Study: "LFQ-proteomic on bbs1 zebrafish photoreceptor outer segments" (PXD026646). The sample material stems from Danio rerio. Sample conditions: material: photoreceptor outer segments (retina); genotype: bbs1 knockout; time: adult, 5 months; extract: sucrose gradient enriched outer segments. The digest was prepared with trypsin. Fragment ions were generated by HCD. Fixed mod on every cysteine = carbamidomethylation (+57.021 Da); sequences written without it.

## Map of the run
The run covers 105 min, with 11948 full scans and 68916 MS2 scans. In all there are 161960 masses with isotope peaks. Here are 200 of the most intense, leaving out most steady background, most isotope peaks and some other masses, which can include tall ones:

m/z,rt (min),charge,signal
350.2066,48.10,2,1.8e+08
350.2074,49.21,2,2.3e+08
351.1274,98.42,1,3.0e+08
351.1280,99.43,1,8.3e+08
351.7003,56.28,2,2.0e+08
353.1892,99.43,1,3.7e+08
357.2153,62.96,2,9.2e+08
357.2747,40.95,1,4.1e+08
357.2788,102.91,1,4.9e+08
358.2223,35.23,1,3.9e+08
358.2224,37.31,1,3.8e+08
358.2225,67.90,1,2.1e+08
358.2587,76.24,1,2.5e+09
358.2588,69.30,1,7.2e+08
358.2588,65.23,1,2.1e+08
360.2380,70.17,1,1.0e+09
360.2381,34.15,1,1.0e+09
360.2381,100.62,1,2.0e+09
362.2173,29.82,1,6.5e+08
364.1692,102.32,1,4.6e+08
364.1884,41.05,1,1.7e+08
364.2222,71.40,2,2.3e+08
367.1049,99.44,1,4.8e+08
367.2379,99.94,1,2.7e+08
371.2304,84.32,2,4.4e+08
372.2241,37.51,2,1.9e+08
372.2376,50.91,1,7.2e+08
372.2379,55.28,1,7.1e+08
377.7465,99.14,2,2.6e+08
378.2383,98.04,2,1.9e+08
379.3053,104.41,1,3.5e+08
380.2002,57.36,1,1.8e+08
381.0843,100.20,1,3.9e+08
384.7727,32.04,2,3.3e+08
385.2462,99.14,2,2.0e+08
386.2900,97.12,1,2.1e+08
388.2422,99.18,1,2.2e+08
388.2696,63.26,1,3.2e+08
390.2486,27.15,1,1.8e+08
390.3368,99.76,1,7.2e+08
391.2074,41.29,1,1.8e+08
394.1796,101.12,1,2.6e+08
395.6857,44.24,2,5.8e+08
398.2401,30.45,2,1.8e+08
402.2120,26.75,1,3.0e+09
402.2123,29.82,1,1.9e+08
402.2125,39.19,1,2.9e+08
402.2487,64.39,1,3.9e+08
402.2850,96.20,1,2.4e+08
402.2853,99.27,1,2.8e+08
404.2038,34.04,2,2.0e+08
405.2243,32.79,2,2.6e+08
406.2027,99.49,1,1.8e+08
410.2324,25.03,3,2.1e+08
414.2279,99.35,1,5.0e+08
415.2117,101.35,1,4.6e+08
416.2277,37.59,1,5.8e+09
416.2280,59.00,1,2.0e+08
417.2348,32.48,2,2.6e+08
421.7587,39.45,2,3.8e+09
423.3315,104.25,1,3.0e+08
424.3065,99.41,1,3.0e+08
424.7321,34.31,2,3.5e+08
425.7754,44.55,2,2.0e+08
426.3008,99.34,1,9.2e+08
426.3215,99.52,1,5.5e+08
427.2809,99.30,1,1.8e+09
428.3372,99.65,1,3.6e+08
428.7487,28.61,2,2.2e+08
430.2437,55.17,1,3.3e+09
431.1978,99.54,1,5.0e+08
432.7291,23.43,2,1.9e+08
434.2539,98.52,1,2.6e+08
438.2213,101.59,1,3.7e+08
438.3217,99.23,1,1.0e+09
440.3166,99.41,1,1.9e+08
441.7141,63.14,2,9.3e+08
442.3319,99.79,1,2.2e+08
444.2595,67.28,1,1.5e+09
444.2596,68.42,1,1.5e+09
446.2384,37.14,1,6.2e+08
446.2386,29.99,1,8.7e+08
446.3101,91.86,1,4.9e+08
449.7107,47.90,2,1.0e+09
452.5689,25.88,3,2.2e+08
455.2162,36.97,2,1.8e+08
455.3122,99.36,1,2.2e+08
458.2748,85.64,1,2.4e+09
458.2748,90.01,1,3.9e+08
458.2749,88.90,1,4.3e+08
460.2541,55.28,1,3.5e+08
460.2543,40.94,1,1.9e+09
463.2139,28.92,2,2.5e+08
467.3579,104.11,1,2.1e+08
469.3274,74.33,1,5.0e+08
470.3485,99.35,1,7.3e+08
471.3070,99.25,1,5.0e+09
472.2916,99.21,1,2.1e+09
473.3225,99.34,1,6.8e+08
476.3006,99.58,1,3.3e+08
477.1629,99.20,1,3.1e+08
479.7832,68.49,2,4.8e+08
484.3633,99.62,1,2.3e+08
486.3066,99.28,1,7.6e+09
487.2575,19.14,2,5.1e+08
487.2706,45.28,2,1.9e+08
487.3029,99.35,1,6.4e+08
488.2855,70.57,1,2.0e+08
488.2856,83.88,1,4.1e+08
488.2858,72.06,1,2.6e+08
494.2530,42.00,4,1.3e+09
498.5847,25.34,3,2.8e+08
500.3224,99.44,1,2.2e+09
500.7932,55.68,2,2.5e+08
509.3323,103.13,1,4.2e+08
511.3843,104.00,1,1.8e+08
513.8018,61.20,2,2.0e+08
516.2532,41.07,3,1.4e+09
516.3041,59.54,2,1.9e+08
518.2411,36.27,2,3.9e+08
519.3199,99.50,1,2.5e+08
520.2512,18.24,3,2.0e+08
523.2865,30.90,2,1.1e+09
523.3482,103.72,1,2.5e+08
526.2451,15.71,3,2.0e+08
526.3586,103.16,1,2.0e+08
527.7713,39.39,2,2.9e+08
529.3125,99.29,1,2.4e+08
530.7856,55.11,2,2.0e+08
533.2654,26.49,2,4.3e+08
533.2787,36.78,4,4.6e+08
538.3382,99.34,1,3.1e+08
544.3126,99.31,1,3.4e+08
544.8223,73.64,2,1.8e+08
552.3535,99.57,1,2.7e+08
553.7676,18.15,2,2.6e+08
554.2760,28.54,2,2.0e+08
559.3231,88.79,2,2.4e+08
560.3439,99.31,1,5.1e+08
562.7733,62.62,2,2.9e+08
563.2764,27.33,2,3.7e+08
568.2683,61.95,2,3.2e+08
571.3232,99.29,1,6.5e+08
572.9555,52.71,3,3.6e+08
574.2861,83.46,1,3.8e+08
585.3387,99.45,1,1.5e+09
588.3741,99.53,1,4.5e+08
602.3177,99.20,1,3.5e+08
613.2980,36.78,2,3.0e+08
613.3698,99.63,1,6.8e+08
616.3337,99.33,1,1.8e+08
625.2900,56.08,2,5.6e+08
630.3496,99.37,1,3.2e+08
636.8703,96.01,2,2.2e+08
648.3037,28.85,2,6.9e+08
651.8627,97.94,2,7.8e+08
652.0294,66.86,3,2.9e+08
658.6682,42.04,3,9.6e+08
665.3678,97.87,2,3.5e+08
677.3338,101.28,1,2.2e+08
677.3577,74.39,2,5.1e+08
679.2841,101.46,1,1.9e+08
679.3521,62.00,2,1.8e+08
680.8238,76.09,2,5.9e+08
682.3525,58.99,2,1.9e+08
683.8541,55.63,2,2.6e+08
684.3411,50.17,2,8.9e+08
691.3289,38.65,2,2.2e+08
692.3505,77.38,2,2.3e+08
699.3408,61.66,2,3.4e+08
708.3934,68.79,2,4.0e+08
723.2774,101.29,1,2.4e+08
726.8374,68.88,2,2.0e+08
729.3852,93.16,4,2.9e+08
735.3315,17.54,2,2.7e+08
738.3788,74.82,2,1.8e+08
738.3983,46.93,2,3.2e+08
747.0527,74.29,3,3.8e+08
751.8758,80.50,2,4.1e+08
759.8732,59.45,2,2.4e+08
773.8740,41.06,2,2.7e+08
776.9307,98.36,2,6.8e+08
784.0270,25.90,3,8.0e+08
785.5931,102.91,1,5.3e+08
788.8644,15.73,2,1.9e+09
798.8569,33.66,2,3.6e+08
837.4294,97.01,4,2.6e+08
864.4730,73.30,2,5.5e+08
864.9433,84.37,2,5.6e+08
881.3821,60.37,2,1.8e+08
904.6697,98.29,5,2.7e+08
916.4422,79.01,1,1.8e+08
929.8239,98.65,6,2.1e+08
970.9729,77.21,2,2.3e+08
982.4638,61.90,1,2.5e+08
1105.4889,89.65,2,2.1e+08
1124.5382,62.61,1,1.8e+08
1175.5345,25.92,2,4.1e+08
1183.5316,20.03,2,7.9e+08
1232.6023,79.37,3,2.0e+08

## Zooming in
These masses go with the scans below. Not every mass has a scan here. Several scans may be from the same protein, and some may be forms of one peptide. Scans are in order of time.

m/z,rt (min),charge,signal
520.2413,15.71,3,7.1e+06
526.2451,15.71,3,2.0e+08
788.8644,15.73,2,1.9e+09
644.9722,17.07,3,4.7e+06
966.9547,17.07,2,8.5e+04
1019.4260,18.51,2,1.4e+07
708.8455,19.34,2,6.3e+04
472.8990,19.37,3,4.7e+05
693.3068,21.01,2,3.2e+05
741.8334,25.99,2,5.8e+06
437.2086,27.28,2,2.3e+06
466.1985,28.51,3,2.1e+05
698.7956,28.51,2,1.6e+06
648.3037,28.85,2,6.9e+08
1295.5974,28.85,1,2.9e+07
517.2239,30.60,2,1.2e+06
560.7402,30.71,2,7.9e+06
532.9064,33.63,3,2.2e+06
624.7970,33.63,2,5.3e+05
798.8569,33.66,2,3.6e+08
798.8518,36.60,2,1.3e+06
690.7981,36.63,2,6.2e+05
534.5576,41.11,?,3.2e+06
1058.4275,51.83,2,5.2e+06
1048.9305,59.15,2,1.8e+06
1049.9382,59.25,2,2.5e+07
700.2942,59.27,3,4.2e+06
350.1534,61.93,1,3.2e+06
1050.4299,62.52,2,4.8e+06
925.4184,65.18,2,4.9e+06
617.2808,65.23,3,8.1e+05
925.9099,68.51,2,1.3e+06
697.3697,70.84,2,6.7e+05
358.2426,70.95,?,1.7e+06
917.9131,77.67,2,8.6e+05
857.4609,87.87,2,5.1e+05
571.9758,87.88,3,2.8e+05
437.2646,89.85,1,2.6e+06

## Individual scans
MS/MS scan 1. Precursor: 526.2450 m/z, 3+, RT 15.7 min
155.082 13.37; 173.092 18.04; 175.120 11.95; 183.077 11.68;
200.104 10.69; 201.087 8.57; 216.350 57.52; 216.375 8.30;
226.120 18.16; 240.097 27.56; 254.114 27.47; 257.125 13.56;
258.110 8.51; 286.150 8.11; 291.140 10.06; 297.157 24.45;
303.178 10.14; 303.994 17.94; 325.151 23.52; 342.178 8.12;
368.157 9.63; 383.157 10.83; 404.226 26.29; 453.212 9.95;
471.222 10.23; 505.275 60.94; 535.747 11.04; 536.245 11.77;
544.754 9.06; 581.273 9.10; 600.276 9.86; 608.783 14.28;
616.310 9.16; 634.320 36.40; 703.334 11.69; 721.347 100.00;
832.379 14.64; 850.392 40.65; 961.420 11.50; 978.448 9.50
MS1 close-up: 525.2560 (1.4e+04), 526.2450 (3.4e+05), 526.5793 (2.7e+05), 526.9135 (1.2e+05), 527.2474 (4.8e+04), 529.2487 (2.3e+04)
Assigned peaks: y(1) (175.120); y(2) (303.178); y(3) (404.226); y(4) (505.275); y(5) (634.320); y(6) (721.347); y(7) (850.392); y(8) (978.448); b(2) (201.087); b(5) (471.222); y(2)-NH3 (286.150); y(5)-H2O (616.310); y(6)-H2O (703.334); y(7)-H2O (832.379); y(8)-NH3 (961.420); y(9)-H2O(2+) (544.754); y(10)-H2O(2+) (608.783); b(2)-H2O (183.077); b(3)-H2O (254.114); b(4)-H2O (325.151); b(5)-H2O (453.212); b(6)-H2O (581.273); a(2) (173.092); internal AQ (200.104); internal QE-H2O (240.097); internal QQ (257.125); internal QE (258.110); internal AAAQ (342.178)
Hits:
#1 EAAAQQQESETTQR, probability 99%
Protein: Rhodopsin (rho, P35359)

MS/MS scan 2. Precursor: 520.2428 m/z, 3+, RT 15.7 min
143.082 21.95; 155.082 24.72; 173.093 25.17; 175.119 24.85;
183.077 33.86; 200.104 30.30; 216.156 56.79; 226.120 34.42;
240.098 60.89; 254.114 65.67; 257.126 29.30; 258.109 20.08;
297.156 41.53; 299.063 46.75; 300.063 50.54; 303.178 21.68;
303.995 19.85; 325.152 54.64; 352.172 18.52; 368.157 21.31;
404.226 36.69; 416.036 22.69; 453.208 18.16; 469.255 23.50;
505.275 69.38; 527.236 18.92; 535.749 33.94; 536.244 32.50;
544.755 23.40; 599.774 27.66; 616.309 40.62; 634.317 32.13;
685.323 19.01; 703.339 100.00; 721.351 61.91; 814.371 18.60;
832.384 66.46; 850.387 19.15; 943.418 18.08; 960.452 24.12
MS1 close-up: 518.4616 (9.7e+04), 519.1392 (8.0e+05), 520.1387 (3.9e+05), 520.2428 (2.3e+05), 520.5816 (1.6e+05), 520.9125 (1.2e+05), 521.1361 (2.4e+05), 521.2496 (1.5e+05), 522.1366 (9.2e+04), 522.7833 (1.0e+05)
Assigned peaks: no assignments
Hits: none found

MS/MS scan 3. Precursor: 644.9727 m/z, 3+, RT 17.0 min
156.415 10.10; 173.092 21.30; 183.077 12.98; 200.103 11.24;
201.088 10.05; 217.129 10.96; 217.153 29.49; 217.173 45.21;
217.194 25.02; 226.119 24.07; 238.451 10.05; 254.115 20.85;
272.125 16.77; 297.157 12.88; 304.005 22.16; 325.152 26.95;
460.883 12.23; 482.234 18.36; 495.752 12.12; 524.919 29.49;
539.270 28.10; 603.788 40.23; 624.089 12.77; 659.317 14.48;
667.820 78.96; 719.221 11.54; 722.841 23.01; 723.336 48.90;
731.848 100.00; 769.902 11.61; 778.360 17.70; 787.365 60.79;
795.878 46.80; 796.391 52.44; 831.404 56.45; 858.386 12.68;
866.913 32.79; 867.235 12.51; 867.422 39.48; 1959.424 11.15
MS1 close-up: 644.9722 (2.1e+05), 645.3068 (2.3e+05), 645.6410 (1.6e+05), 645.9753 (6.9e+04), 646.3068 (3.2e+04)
Assigned peaks: y(8)(2+) (495.752); y(9)(2+) (539.270); y(10)(2+) (603.788); y(11)(2+) (667.820); y(12)(2+) (731.848); y(13)(2+) (795.878); y(14)(2+) (831.404); y(15)(2+) (866.913); b(2) (201.088); b(3) (272.125); y(12)-H2O(2+) (722.841); y(12)-NH3(2+) (723.336); y(13)-NH3(2+) (787.365); b(2)-H2O (183.077); b(3)-H2O (254.115); b(4)-H2O (325.152); a(2) (173.092); internal AQ (200.103); y(15)(2+) isotope (867.422)
Hits:
#1 EAAAQQQESETTQRAER, probability 99%
Protein: Rhodopsin (rho, P35359)

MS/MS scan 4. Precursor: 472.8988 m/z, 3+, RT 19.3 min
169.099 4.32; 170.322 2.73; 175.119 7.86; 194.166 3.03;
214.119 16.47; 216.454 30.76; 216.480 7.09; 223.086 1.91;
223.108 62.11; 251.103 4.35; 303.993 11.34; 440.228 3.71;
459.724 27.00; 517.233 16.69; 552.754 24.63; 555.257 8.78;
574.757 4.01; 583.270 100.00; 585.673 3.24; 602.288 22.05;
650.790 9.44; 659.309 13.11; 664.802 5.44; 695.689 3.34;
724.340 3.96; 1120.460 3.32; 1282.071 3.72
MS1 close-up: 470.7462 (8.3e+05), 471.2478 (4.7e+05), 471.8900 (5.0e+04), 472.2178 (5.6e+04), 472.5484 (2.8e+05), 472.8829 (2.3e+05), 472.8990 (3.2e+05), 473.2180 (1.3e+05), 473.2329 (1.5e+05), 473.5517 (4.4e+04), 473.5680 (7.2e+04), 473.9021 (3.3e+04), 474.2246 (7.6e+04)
Assigned peaks: y(1) (175.119); y(8)(2+) (459.724); y(9)(2+) (517.233); y(10)(2+) (552.754); y(11)(2+) (602.288); y(12)(2+) (659.309); b(2) (214.119); y(12)-NH3(2+) (650.790)
Hits:
#1 VNVADGASEENRR, probability 99%
Protein: Adducin 3 (gamma) a (add3a, A0A2R8Q5P5)

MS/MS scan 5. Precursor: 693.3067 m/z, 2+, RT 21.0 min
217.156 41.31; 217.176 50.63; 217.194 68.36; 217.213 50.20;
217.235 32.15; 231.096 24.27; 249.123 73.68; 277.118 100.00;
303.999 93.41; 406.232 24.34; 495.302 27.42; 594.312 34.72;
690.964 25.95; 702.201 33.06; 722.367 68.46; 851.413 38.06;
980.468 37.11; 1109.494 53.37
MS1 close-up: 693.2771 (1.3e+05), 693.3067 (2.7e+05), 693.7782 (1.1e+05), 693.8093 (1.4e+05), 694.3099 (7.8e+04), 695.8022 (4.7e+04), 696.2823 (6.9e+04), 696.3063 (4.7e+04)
Assigned peaks: y(4) (406.232); y(6) (594.312); y(8) (722.367); y(9) (851.413); y(10) (980.468); y(11) (1109.494); b(2) (277.118); a(2) (249.123)
Hits:
#1 FEEEEGASTTASK, probability 99%
Protein: Rhodopsin (rho, P35359)

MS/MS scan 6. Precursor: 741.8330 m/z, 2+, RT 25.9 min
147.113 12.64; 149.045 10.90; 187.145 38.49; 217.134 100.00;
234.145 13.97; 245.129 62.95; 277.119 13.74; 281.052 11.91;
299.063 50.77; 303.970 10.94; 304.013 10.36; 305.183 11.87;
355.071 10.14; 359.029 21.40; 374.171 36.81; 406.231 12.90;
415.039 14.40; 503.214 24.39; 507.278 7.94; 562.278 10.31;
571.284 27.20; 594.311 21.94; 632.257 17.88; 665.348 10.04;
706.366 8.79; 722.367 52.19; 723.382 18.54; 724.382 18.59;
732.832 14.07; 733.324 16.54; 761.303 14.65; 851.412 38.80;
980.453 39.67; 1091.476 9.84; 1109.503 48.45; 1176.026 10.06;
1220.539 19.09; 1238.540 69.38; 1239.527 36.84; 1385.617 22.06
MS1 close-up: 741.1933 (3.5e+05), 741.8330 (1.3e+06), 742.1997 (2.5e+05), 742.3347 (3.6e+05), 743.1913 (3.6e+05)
Compared with scan 5, this peptide measures about 97.05 Da heavier. Shared peaks include scan 5's y(4), y(6), y(8), y(9), y(10) and y(11). Shifted by that mass: scan 5's b(2) to 374.171 (b(3) here).
Assigned peaks: y(1) (147.113); y(2) (234.145); y(3) (305.183); y(4) (406.231); y(5) (507.278); y(6) (594.311); y(7) (665.348); y(8) (722.367); y(9) (851.412); y(10) (980.453); y(11) (1109.503); y(12) (1238.540); y(13) (1385.617); b(2) (245.129); b(3) (374.171); b(4) (503.214); b(5) (632.257); b(6) (761.303); y(12)-H2O (1220.539); a(2) (217.134); precursor-H2O(2+) (732.832); precursor-NH3(2+) (733.324); internal FE (277.119)
Hits:
#1 PFEEEEGASTTASK, probability 99%
Protein: Rhodopsin (rho, P35359)

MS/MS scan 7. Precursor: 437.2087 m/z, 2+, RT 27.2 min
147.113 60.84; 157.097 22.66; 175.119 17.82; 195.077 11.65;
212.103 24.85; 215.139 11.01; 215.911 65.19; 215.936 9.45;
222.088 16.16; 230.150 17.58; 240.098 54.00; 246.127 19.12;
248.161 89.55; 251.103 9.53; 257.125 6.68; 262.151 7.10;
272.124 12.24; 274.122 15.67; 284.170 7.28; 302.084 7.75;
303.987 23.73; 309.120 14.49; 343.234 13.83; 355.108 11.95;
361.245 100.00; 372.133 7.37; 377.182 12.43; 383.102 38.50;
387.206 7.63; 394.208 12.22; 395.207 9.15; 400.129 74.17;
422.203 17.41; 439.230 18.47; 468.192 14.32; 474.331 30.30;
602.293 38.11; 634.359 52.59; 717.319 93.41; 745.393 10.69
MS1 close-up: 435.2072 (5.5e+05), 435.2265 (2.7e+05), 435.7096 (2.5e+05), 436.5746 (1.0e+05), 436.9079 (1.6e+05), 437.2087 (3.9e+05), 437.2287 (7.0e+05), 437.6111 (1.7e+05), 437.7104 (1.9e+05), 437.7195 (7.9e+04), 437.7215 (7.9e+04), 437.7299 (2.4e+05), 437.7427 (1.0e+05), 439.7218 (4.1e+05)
Assigned peaks: y(1) (175.119); y(3) (439.230); y(4) (602.293); y(5) (717.319); b(2) (157.097); b(3) (272.124); y(3)-NH3 (422.203)
Hits:
#1 GVDYYTR, probability 95%
Protein: Rhodopsin (rho, P35359)

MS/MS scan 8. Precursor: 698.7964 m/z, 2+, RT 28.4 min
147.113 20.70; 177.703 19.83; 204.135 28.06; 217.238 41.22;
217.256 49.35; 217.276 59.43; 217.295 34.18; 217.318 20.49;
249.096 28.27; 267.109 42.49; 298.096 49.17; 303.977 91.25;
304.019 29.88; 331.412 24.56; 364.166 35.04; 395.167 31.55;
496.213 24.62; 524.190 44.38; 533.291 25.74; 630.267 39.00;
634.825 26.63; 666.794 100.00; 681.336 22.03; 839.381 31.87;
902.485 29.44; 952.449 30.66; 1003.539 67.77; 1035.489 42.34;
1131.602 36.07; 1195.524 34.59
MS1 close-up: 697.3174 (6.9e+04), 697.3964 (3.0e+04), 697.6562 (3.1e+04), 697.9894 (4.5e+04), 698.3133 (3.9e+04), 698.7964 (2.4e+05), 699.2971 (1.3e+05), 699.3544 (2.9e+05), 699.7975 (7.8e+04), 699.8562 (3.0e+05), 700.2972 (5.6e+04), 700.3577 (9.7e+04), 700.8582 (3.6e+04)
Assigned peaks: y(1) (147.113); y(2) (204.135); y(3) (364.166); y(4) (524.190); y(7) (839.381); y(8) (952.449); y(10)(2+) (630.267); b(2) (298.096); y(9)-CH4SO (1035.489); y(10)-CH4SO (1195.524); precursor-CH4SO(2+) (666.794)
Hits:
#1 HCM[Oxidation]ITTLCCGK, probability 99%
Protein: Rhodopsin (rho, P35359)

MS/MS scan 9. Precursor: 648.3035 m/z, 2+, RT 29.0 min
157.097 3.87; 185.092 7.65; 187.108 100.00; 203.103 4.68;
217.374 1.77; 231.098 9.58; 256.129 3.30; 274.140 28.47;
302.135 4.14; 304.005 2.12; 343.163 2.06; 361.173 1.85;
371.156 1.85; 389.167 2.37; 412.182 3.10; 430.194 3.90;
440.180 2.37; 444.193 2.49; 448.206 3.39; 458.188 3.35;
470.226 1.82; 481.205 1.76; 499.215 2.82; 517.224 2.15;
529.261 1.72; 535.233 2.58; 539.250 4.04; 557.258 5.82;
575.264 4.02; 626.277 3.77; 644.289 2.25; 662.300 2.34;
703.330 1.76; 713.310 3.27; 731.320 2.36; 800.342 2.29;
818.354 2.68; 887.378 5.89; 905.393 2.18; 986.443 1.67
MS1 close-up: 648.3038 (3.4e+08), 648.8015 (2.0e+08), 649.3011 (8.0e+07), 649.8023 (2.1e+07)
Assigned peaks: y(2) (187.108); y(3) (274.140); b(2) (231.098); b(3) (302.135); b(4) (389.167); b(6) (575.264); b(7) (662.300); y(3)-H2O (256.129); y(6)-H2O (529.261); y(8)-H2O (703.330); b(4)-H2O (371.156); b(5)-H2O (458.188); b(6)-H2O (557.258); b(7)-H2O (644.289); b(8)-H2O (731.320); b(9)-H2O (818.354); b(10)-H2O (905.393); a(2) (203.103); a(4) (361.173); internal SP-CO (157.097); internal SP (185.092)
Hits:
#1 TEASSVSSSSVSPA, probability 99%
Protein: Rhodopsin (rho, P35359)

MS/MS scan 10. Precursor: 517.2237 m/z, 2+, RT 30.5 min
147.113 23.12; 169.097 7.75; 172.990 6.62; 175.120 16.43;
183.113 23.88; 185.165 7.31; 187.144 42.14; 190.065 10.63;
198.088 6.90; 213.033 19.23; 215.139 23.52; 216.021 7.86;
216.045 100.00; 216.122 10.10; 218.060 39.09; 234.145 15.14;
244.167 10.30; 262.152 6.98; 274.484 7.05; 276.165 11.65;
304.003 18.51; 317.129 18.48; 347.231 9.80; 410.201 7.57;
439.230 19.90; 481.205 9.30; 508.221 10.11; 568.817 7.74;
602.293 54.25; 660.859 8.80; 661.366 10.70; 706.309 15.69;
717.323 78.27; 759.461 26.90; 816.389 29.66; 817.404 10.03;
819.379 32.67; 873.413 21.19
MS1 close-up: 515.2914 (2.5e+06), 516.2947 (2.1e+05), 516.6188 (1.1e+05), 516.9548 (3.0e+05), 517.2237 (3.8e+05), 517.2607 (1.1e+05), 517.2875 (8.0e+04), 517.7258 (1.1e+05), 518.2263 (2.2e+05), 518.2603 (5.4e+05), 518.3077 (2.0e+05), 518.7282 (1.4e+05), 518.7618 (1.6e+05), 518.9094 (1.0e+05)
Compared with scan 7, this peptide measures about 160.03 Da heavier. Recurring here: scan 7's y(1), y(3), y(4) and y(5). Shifted by that mass: that scan's b(2) to 317.129 (b(3) here).
Assigned peaks: y(1) (175.120); y(2) (276.165); y(3) (439.230); y(4) (602.293); y(5) (717.323); y(6) (816.389); y(7) (873.413); b(2) (218.060); b(3) (317.129); a(2) (190.065); precursor-H2O(2+) (508.221)
Hits:
#1 CGVDYYTR, probability 99%
Protein: Rhodopsin (rho, P35359)

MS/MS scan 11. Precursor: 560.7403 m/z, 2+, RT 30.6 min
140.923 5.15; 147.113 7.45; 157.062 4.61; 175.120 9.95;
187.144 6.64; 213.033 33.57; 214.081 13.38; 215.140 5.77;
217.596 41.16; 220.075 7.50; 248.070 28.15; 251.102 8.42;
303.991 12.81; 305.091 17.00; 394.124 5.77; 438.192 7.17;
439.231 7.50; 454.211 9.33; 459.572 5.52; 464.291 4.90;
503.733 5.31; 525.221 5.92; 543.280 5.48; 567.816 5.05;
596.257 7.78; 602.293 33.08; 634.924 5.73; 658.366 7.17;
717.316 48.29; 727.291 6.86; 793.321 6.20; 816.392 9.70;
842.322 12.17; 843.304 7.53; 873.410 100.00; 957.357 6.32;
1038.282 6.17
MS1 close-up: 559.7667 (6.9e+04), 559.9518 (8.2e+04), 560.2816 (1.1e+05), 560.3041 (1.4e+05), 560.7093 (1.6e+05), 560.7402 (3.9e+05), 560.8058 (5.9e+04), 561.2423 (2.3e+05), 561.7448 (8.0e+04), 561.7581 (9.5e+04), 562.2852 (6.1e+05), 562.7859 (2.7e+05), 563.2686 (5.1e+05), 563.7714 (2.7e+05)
Against scan 10, the neutral mass is about 87.03 Da heavier. The peaks in common include that scan's y(1), y(3), y(4), y(5), y(6) and y(7). Shifted by that mass: that scan's b(2) to 305.091 (b(3) here).
Assigned peaks: y(1) (175.120); y(3) (439.231); y(4) (602.293); y(5) (717.316); y(6) (816.392); y(7) (873.410); b(2) (248.070); b(3) (305.091); a(2) (220.075)
Hits:
#1 SCGVDYYTR, probability 99%
Protein: Rhodopsin (rho, P35359)

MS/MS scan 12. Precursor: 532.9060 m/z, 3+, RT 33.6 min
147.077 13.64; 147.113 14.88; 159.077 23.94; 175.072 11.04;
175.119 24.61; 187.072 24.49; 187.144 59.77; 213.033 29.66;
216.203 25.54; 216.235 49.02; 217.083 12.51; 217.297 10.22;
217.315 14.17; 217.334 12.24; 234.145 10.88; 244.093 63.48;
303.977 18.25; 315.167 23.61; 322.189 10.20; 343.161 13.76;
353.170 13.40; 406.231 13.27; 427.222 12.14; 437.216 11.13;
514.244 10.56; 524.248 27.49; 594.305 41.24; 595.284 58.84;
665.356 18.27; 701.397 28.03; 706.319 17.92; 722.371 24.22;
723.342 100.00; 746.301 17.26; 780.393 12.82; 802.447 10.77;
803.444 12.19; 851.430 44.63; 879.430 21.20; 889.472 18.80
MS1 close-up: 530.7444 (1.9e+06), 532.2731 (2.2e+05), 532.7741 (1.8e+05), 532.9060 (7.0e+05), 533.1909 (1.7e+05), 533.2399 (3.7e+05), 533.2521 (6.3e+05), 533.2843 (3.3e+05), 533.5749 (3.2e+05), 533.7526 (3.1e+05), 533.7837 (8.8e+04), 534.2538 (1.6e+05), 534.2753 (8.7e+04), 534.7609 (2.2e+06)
Compared with scan 6, this peptide measures about 114.04 Da heavier. The peaks in common include that scan's y(1), y(2), y(4), y(6) and y(8). Shifted by that mass: scan 6's b(5) to 746.301 (b(6) here).
Assigned peaks: y(1) (147.113); y(2) (234.145); y(4) (406.231); y(6) (594.305); y(8) (722.371); b(6) (746.301)
Hits:
#1 NPFEEEEGASTTASK, probability 99%
Protein: Rhodopsin (rho, P35359)
Further peaks fit a co-eluting peptide: DAGVQASFDR (2+, m/z 533.25): y(1) (175.119); b(2) (187.072); b(3) (244.093); b(4) (343.161); y(3) (437.216); y(4) (524.248); y(5) (595.284); y(6) (723.342); y(8) (879.430)

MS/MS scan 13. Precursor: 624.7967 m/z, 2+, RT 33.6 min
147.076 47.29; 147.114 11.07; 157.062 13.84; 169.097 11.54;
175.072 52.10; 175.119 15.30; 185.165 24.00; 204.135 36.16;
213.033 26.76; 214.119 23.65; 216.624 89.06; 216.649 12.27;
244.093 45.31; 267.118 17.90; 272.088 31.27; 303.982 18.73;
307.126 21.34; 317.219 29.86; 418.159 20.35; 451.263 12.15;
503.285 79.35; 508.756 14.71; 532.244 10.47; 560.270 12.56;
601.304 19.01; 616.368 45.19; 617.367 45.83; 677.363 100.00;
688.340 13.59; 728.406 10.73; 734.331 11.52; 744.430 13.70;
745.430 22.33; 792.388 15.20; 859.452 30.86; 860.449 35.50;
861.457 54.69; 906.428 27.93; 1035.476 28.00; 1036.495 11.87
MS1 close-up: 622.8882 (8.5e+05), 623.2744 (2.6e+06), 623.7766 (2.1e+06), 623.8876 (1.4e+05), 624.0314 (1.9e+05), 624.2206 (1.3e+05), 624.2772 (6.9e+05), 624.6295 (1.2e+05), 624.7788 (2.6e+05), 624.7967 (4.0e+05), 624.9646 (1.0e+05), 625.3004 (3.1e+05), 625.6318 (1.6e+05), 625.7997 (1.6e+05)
Assigned peaks: y(1) (175.119); y(3) (451.263); y(5) (677.363); y(6) (792.388); y(7) (906.428); y(8) (1035.476); b(2) (214.119)
Hits:
#1 VNENDPEYLR, probability 99%
Protein: Adducin 3 (gamma) a (add3a, A0A2R8Q5P5)

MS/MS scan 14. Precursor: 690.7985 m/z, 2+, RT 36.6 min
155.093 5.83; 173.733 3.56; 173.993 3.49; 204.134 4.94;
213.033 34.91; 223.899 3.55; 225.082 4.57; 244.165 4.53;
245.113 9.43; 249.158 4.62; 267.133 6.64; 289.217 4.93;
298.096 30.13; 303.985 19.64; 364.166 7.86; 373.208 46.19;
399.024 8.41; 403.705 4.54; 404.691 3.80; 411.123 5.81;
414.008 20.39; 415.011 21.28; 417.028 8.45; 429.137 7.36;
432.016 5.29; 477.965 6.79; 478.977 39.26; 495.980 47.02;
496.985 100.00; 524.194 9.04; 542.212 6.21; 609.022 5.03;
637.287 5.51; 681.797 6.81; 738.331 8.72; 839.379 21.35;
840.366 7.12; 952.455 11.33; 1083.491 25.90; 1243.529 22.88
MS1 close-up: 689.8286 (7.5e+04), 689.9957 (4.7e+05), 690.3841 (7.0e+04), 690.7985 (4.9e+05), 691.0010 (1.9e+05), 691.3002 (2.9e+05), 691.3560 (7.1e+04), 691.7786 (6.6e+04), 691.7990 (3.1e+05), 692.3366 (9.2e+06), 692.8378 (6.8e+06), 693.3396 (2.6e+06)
Compared with scan 8, the neutral mass is about 16.00 Da lighter. Shared peaks include that scan's b(2), y(2), y(3), y(4), y(7) and y(8).
Assigned peaks: y(2) (204.134); y(3) (364.166); y(4) (524.194); y(5) (637.287); y(6) (738.331); y(7) (839.379); y(8) (952.455); y(9) (1083.491); y(10) (1243.529); b(2) (298.096); b(3) (429.137); b(4) (542.212); b(3)-H2O (411.123); precursor-H2O(2+) (681.797)
Hits:
#1 HCMITTLCCGK, probability 99%
Protein: Rhodopsin (rho, P35359)

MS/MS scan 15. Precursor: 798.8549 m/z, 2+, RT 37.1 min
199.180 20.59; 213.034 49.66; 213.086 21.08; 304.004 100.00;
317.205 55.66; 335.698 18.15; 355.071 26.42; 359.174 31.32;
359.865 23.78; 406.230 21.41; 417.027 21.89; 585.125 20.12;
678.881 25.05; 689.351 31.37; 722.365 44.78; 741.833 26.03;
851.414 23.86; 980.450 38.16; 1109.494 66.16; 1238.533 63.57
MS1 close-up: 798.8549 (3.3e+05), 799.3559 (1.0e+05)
Against scan 6, the neutral mass is about 114.04 Da heavier. Recurring here: scan 6's y(4), y(8), y(9), y(10), y(11) and y(12). Moved by the same mass: scan 6's b(2) to 359.174 (b(3) here).
Assigned peaks: y(4) (406.230); y(8) (722.365); y(9) (851.414); y(10) (980.450); y(11) (1109.494); y(12) (1238.533); y(14)(2+) (741.833); b(3) (359.174)
Hits:
#1 NPFEEEEGASTTASK, probability 99%
Protein: Rhodopsin (rho, P35359)

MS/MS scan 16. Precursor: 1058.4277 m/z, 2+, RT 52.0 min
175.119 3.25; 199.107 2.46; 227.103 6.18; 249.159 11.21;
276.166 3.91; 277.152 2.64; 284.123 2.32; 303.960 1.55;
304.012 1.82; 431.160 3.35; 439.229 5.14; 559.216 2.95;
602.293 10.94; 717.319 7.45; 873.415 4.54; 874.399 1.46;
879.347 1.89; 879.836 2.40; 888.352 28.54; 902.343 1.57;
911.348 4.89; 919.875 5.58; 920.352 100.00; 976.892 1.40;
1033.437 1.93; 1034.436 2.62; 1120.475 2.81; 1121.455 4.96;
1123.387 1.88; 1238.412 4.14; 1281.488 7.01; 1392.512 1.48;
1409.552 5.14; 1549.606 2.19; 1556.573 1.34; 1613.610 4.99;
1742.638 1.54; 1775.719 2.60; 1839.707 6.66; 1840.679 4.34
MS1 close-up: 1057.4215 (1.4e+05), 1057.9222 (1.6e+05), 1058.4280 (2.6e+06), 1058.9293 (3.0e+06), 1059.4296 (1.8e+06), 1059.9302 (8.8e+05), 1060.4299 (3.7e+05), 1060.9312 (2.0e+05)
Assigned peaks: no assignments
Hits: no peptide assigned

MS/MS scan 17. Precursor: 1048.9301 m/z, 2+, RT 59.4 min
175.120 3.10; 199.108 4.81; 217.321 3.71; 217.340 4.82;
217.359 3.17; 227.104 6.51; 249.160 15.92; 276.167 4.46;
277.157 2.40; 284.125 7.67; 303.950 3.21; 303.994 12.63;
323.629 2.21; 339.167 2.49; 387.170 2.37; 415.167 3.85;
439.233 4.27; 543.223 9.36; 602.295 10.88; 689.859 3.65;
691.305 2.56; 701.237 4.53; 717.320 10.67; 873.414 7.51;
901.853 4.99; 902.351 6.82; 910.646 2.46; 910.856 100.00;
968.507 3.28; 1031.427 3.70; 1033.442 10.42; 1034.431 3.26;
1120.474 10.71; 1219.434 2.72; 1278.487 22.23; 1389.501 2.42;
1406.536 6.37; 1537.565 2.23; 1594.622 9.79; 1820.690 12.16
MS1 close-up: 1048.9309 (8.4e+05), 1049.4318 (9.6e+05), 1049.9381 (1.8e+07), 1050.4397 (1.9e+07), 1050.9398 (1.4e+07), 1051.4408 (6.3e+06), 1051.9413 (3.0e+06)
Assigned peaks: y(1) (175.120); y(2) (276.167); y(3) (439.233); y(4) (602.295); y(5) (717.320); y(7) (873.414); y(8) (1033.442); y(9) (1120.474); y(15) (1820.690); y(15)(2+) (910.856); b(2) (277.157); y(13)-H2O (1594.622); y(15)-H2O(2+) (901.853); y(15)-NH3(2+) (902.351); a(2) (249.160); internal PE[Dehydrated]GM[Oxidation]QC (701.237)
Hits:
#1 YIPE[Dehydrated]GM[Oxidation]QCSCGVDYYTR, probability 40%
#2 YIPEGM[Oxidation]QCS[Dehydrated]CGVDYYTR, probability 20%
The doubt is over which residue is modified.
Protein: Rhodopsin (rho, P35359), if the peptide is right

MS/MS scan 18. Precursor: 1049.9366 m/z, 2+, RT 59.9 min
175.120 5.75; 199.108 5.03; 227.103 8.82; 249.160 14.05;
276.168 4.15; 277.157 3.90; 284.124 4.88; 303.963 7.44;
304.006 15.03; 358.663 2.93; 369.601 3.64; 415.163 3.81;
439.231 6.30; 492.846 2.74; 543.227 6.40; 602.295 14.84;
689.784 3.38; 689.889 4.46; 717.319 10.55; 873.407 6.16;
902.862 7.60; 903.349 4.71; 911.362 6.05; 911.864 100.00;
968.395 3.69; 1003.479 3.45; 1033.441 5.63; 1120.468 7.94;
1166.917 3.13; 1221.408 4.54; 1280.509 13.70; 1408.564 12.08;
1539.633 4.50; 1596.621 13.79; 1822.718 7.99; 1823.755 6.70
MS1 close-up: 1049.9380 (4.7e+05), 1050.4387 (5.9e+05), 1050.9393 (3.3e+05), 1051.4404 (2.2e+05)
Relative to scan 11, the neutral mass is about 978.39 Da heavier. The peaks in common include that scan's y(1), y(3), y(4), y(5) and y(7).
Assigned peaks: y(1) (175.120); y(2) (276.168); y(3) (439.231); y(4) (602.295); y(5) (717.319); y(7) (873.407); y(8) (1033.441); y(9) (1120.468); y(10) (1280.509); y(11) (1408.564); y(13) (1596.621); y(15) (1822.718); y(15)(2+) (911.864); y(16)(2+) (968.395); b(2) (277.157); y(15)-H2O(2+) (902.862); y(15)-NH3(2+) (903.349); a(2) (249.160); internal PE-CO (199.108); internal PE (227.103); internal PEG (284.124); internal PEGM (415.163); internal PEGMQ (543.227)
Hits:
#1 YIPEGMQCSCGVDYYTR, probability 99%
Protein: Rhodopsin (rho, P35359)

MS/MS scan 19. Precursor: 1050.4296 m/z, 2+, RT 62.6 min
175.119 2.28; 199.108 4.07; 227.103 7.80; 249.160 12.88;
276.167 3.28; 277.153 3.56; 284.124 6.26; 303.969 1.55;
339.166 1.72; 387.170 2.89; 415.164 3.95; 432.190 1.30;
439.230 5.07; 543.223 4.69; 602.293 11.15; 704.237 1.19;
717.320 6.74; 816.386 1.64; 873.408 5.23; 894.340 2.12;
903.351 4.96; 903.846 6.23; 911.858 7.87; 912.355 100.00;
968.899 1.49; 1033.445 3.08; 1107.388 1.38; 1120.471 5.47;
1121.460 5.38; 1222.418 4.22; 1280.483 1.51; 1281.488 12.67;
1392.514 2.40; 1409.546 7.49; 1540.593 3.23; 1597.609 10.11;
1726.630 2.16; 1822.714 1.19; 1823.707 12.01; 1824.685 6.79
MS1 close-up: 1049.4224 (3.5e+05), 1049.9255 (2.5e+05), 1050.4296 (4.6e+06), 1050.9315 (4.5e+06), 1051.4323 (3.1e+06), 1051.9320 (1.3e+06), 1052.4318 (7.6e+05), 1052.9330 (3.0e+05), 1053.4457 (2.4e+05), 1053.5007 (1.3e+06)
Assigned peaks: y(1) (175.119); y(2) (276.167); y(3) (439.230); y(4) (602.293); y(5) (717.320); y(6) (816.386); y(7) (873.408); y(8) (1033.445); y(9) (1120.471); y(11) (1409.546); y(12) (1540.593); y(13) (1597.609); y(14) (1726.630); y(15) (1823.707); y(15)(2+) (912.355); y(16)(2+) (968.899); b(2) (277.153); b(15) (1824.685); y(11)-NH3 (1392.514); y(15)-H2O(2+) (903.351); y(15)-NH3(2+) (903.846); a(2) (249.160); internal PE-CO (199.108); internal PE (227.103); internal PEG (284.124); internal PEGM (415.164); internal PEGMQ[Deamidated]C (704.237)
Hits:
#1 YIPEGMQ[Deamidated]CSCGVDYYTR, probability 40%
Protein: Rhodopsin (rho, P35359), if the peptide is right

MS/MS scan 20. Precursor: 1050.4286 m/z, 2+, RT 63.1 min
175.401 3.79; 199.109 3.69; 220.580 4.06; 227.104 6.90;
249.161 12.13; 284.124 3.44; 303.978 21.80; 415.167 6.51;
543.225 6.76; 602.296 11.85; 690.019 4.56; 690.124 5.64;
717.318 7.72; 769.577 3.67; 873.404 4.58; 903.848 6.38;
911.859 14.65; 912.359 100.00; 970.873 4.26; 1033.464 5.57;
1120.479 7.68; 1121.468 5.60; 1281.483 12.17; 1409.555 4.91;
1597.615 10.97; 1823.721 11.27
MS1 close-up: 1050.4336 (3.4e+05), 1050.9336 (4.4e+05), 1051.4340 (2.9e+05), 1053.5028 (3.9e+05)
Against scan 18, the neutral mass is about 0.98 Da heavier. Recurring here: that scan's y(4), y(5) and y(9). Moved by the same mass, divided by the ion's charge: that scan's y(11) to 1409.555, y(13) to 1597.615, y(15) to 1823.721, y(15)(2+) to 912.359.
Assigned peaks: y(4) (602.296); y(5) (717.318); y(9) (1120.479); y(11) (1409.555); y(13) (1597.615); y(15) (1823.721); y(15)(2+) (912.359); y(15)-NH3(2+) (903.848); a(2) (249.161); internal PE-CO (199.109); internal PE (227.104); internal PEG (284.124); internal PEGM (415.167)
Hits:
#1 YIPEGMQ[Deamidated]CSCGVDYYTR, probability 50%
Protein: Rhodopsin (rho, P35359), if the peptide is right

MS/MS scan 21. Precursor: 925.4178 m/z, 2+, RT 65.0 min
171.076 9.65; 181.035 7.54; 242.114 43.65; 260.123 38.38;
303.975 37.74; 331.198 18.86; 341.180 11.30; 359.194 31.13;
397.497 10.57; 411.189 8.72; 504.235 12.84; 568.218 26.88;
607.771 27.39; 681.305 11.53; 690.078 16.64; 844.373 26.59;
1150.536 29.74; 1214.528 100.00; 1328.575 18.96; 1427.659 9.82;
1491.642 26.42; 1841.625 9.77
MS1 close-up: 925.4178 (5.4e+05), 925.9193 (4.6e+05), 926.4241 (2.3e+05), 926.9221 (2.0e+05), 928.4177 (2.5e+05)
Assigned peaks: y(4) (568.218); y(5) (681.305); y(6) (844.373); y(9) (1214.528); y(9)(2+) (607.771); y(10) (1328.575); y(11) (1491.642); b(3) (260.123); b(4) (359.194); y(9)-CH4SO (1150.536); b(2)-H2O (171.076); b(3)-H2O (242.114); b(4)-H2O (341.180); a(4) (331.198)
Hits:
#1 TSAVYNPCIYICM[Oxidation]NK, probability 99%
Protein: Rhodopsin (rho, P35359)

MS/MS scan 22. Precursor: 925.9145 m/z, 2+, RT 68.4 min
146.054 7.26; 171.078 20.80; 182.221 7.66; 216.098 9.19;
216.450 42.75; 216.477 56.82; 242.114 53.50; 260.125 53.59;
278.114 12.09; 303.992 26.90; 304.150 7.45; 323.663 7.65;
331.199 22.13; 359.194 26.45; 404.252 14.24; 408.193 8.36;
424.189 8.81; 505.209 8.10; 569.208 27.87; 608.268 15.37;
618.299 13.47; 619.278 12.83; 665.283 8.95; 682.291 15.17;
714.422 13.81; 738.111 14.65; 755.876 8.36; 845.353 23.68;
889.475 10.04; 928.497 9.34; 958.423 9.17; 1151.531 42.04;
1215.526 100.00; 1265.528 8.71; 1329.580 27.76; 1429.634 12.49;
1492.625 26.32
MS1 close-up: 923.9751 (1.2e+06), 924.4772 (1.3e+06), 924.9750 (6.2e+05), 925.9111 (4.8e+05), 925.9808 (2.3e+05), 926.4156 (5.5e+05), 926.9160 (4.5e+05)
Compared with scan 21, the neutral mass is about 0.99 Da heavier. Shared peaks include that scan's b(3) and b(4). Shifted by that mass, divided by the ion's charge: scan 21's y(4) to 569.208, y(5) to 682.291, y(6) to 845.353, y(9) to 1215.526, y(9)(2+) to 608.268.
Assigned peaks: y(4) (569.208); y(5) (682.291); y(6) (845.353); y(9) (1215.526); y(9)(2+) (608.268); y(10) (1329.580); y(10)(2+) (665.283); y(11) (1492.625); b(3) (260.125); b(4) (359.194); y(4)-CH4SO (505.209); b(2)-H2O (171.078); b(3)-H2O (242.114); b(6)-H2O (618.299); b(6)-NH3 (619.278); b(10)-H2O (1151.531); a(4) (331.199); internal YN (278.114)
Hits:
#1 TSAVYNPCIYICM[Oxidation]N[Deamidated]K, probability 98%
Protein: Rhodopsin (rho, P35359)

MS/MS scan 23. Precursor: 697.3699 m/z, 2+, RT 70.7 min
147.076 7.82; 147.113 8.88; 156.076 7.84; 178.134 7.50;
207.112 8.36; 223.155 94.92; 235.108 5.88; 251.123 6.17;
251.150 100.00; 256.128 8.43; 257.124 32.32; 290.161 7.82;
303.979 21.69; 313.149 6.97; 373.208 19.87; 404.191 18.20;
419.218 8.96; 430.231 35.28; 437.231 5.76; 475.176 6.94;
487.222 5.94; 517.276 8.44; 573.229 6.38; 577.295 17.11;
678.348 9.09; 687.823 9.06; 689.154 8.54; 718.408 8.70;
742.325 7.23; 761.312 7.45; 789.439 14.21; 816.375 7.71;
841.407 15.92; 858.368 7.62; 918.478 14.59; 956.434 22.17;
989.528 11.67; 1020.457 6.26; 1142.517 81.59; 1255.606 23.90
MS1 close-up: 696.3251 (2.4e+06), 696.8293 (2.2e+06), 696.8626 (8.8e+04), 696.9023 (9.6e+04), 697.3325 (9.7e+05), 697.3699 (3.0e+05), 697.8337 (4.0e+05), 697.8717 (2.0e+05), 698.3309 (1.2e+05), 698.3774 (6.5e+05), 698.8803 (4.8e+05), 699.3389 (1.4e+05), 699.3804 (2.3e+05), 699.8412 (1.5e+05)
Assigned peaks: y(1) (147.113); y(7) (718.408); y(8) (789.439); y(9) (918.478); y(10) (989.528); b(9)-H2O (816.375)
Hits:
#1 GLSFAEASASNLVK, probability 90%
Protein: Adducin 3 (gamma) a (add3a, A0A2R8Q5P5)
Further peaks fit a co-eluting peptide: HLWDYTFGPEK (2+, m/z 696.83): b(2) (251.150); y(3) (373.208); y(4) (430.231); b(3) (437.231); y(5) (577.295); y(6) (678.348); y(7) (841.407); y(8) (956.434); b(8) (1020.457); y(9) (1142.517)

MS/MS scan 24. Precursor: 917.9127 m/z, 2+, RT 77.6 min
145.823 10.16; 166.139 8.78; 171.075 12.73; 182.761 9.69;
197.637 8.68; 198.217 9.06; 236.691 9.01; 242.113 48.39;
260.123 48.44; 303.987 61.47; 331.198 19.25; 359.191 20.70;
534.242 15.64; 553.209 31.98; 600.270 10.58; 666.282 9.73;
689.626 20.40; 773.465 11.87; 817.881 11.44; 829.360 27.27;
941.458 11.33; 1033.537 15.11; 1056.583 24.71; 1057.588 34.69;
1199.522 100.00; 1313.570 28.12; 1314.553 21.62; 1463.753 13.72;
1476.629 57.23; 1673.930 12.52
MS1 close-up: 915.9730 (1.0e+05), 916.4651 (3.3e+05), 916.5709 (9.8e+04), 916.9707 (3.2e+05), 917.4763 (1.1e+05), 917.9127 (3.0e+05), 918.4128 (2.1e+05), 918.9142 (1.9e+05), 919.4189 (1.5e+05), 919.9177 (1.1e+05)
Against scan 22, this peptide measures about 16.00 Da lighter. The peaks in common include that scan's b(3) and b(4). Shifted by that mass, divided by the ion's charge: that scan's y(4) to 553.209, y(6) to 829.360, y(9) to 1199.522, y(9)(2+) to 600.270, y(10) to 1313.570.
Assigned peaks: y(4) (553.209); y(6) (829.360); y(9) (1199.522); y(9)(2+) (600.270); y(10) (1313.570); y(11) (1476.629); b(3) (260.123); b(4) (359.191); b(2)-H2O (171.075); b(3)-H2O (242.113); a(4) (331.198)
Hits:
#1 TSAVYNPCIYICMN[Deamidated]K, probability 95%
Protein: Rhodopsin (rho, P35359)

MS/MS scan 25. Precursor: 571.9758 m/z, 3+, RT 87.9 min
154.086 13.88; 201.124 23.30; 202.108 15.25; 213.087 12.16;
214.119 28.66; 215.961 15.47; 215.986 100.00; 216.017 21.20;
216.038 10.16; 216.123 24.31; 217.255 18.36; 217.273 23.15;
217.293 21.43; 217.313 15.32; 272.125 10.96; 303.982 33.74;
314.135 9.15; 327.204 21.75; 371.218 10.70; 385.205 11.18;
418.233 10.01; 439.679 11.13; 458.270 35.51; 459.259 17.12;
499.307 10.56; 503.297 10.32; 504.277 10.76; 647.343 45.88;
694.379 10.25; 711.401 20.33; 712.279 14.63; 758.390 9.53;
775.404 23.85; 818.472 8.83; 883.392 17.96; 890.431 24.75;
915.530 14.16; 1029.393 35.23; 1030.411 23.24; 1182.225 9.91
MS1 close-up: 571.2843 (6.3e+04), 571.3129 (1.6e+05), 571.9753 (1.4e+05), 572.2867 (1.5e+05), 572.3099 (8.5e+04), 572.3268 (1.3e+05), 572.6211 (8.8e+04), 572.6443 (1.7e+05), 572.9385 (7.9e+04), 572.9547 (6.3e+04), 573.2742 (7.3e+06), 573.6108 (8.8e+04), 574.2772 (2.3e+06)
Assigned peaks: y(4) (503.297); y(6) (647.343); y(7) (775.404); y(8) (890.431); b(2) (214.119); b(3) (327.204); b(7) (711.401); y(7)-NH3 (758.390); b(7)-NH3 (694.379); internal GDV (272.125); internal LGDV (385.205)
Hits:
#1 VNILGDVIDQGSTNLR, probability 90%
Protein: Adducin 3 (gamma) a (add3a, A0A2R8Q5P5)

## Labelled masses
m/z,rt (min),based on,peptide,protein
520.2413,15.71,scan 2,no label,-
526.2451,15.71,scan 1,EAAAQQQESETTQR,rho
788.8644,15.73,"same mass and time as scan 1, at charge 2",EAAAQQQESETTQR,rho
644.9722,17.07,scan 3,EAAAQQQESETTQRAER,rho
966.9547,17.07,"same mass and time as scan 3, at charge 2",EAAAQQQESETTQRAER,rho
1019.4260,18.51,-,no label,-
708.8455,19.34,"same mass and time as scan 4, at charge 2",VNVADGASEENRR,add3a
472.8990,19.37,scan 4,VNVADGASEENRR,add3a
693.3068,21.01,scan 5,FEEEEGASTTASK,rho
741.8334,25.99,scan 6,PFEEEEGASTTASK,rho
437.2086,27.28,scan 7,GVDYYTR,rho
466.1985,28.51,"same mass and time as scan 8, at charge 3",HCM[Oxidation]ITTLCCGK,rho
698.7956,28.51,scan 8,HCM[Oxidation]ITTLCCGK,rho
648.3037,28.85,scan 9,TEASSVSSSSVSPA,rho
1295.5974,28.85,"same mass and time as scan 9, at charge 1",TEASSVSSSSVSPA,rho
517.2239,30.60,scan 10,CGVDYYTR,rho
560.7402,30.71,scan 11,SCGVDYYTR,rho
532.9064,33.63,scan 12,NPFEEEEGASTTASK,rho
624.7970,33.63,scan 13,VNENDPEYLR,add3a
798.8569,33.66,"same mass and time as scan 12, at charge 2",NPFEEEEGASTTASK,rho
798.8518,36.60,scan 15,NPFEEEEGASTTASK,rho
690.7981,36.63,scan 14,HCMITTLCCGK,rho
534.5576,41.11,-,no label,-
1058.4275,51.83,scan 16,no label,-
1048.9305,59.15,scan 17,YIPE[Dehydrated]GM[Oxidation]QCSCGVDYYTR (only a guess),"rho, if the peptide is right"
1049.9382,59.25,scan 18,YIPEGMQCSCGVDYYTR,rho
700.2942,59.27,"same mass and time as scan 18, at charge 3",YIPEGMQCSCGVDYYTR,rho
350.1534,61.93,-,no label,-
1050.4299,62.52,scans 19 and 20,YIPEGMQ[Deamidated]CSCGVDYYTR (uncertain),"rho, if the peptide is right"
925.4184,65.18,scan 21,TSAVYNPCIYICM[Oxidation]NK,rho
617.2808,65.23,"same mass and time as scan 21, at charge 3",TSAVYNPCIYICM[Oxidation]NK,rho
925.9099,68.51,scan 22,TSAVYNPCIYICM[Oxidation]N[Deamidated]K,rho
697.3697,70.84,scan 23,GLSFAEASASNLVK,add3a
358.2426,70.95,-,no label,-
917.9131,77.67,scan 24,TSAVYNPCIYICMN[Deamidated]K,rho
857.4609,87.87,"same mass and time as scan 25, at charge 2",VNILGDVIDQGSTNLR,add3a
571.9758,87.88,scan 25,VNILGDVIDQGSTNLR,add3a
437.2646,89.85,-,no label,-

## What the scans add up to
- Scans 1, 3, 5, 6, 7, 8, 9, 10, 11, 12, 14, 15, 18, 21, 22 and 24: 12 peptides of Rhodopsin (rho, P35359). These scans cover residues 178-194, 232-248, 297-311 and 315-354 of its 354 residues. Scans 17, 19 and 20 may belong here too.
- Scans 4, 13, 23 and 25: 4 peptides of Adducin 3 (gamma) a (add3a, A0A2R8Q5P5). These scans cover residues 28-37, 178-207 and 446-458 of its 678 residues.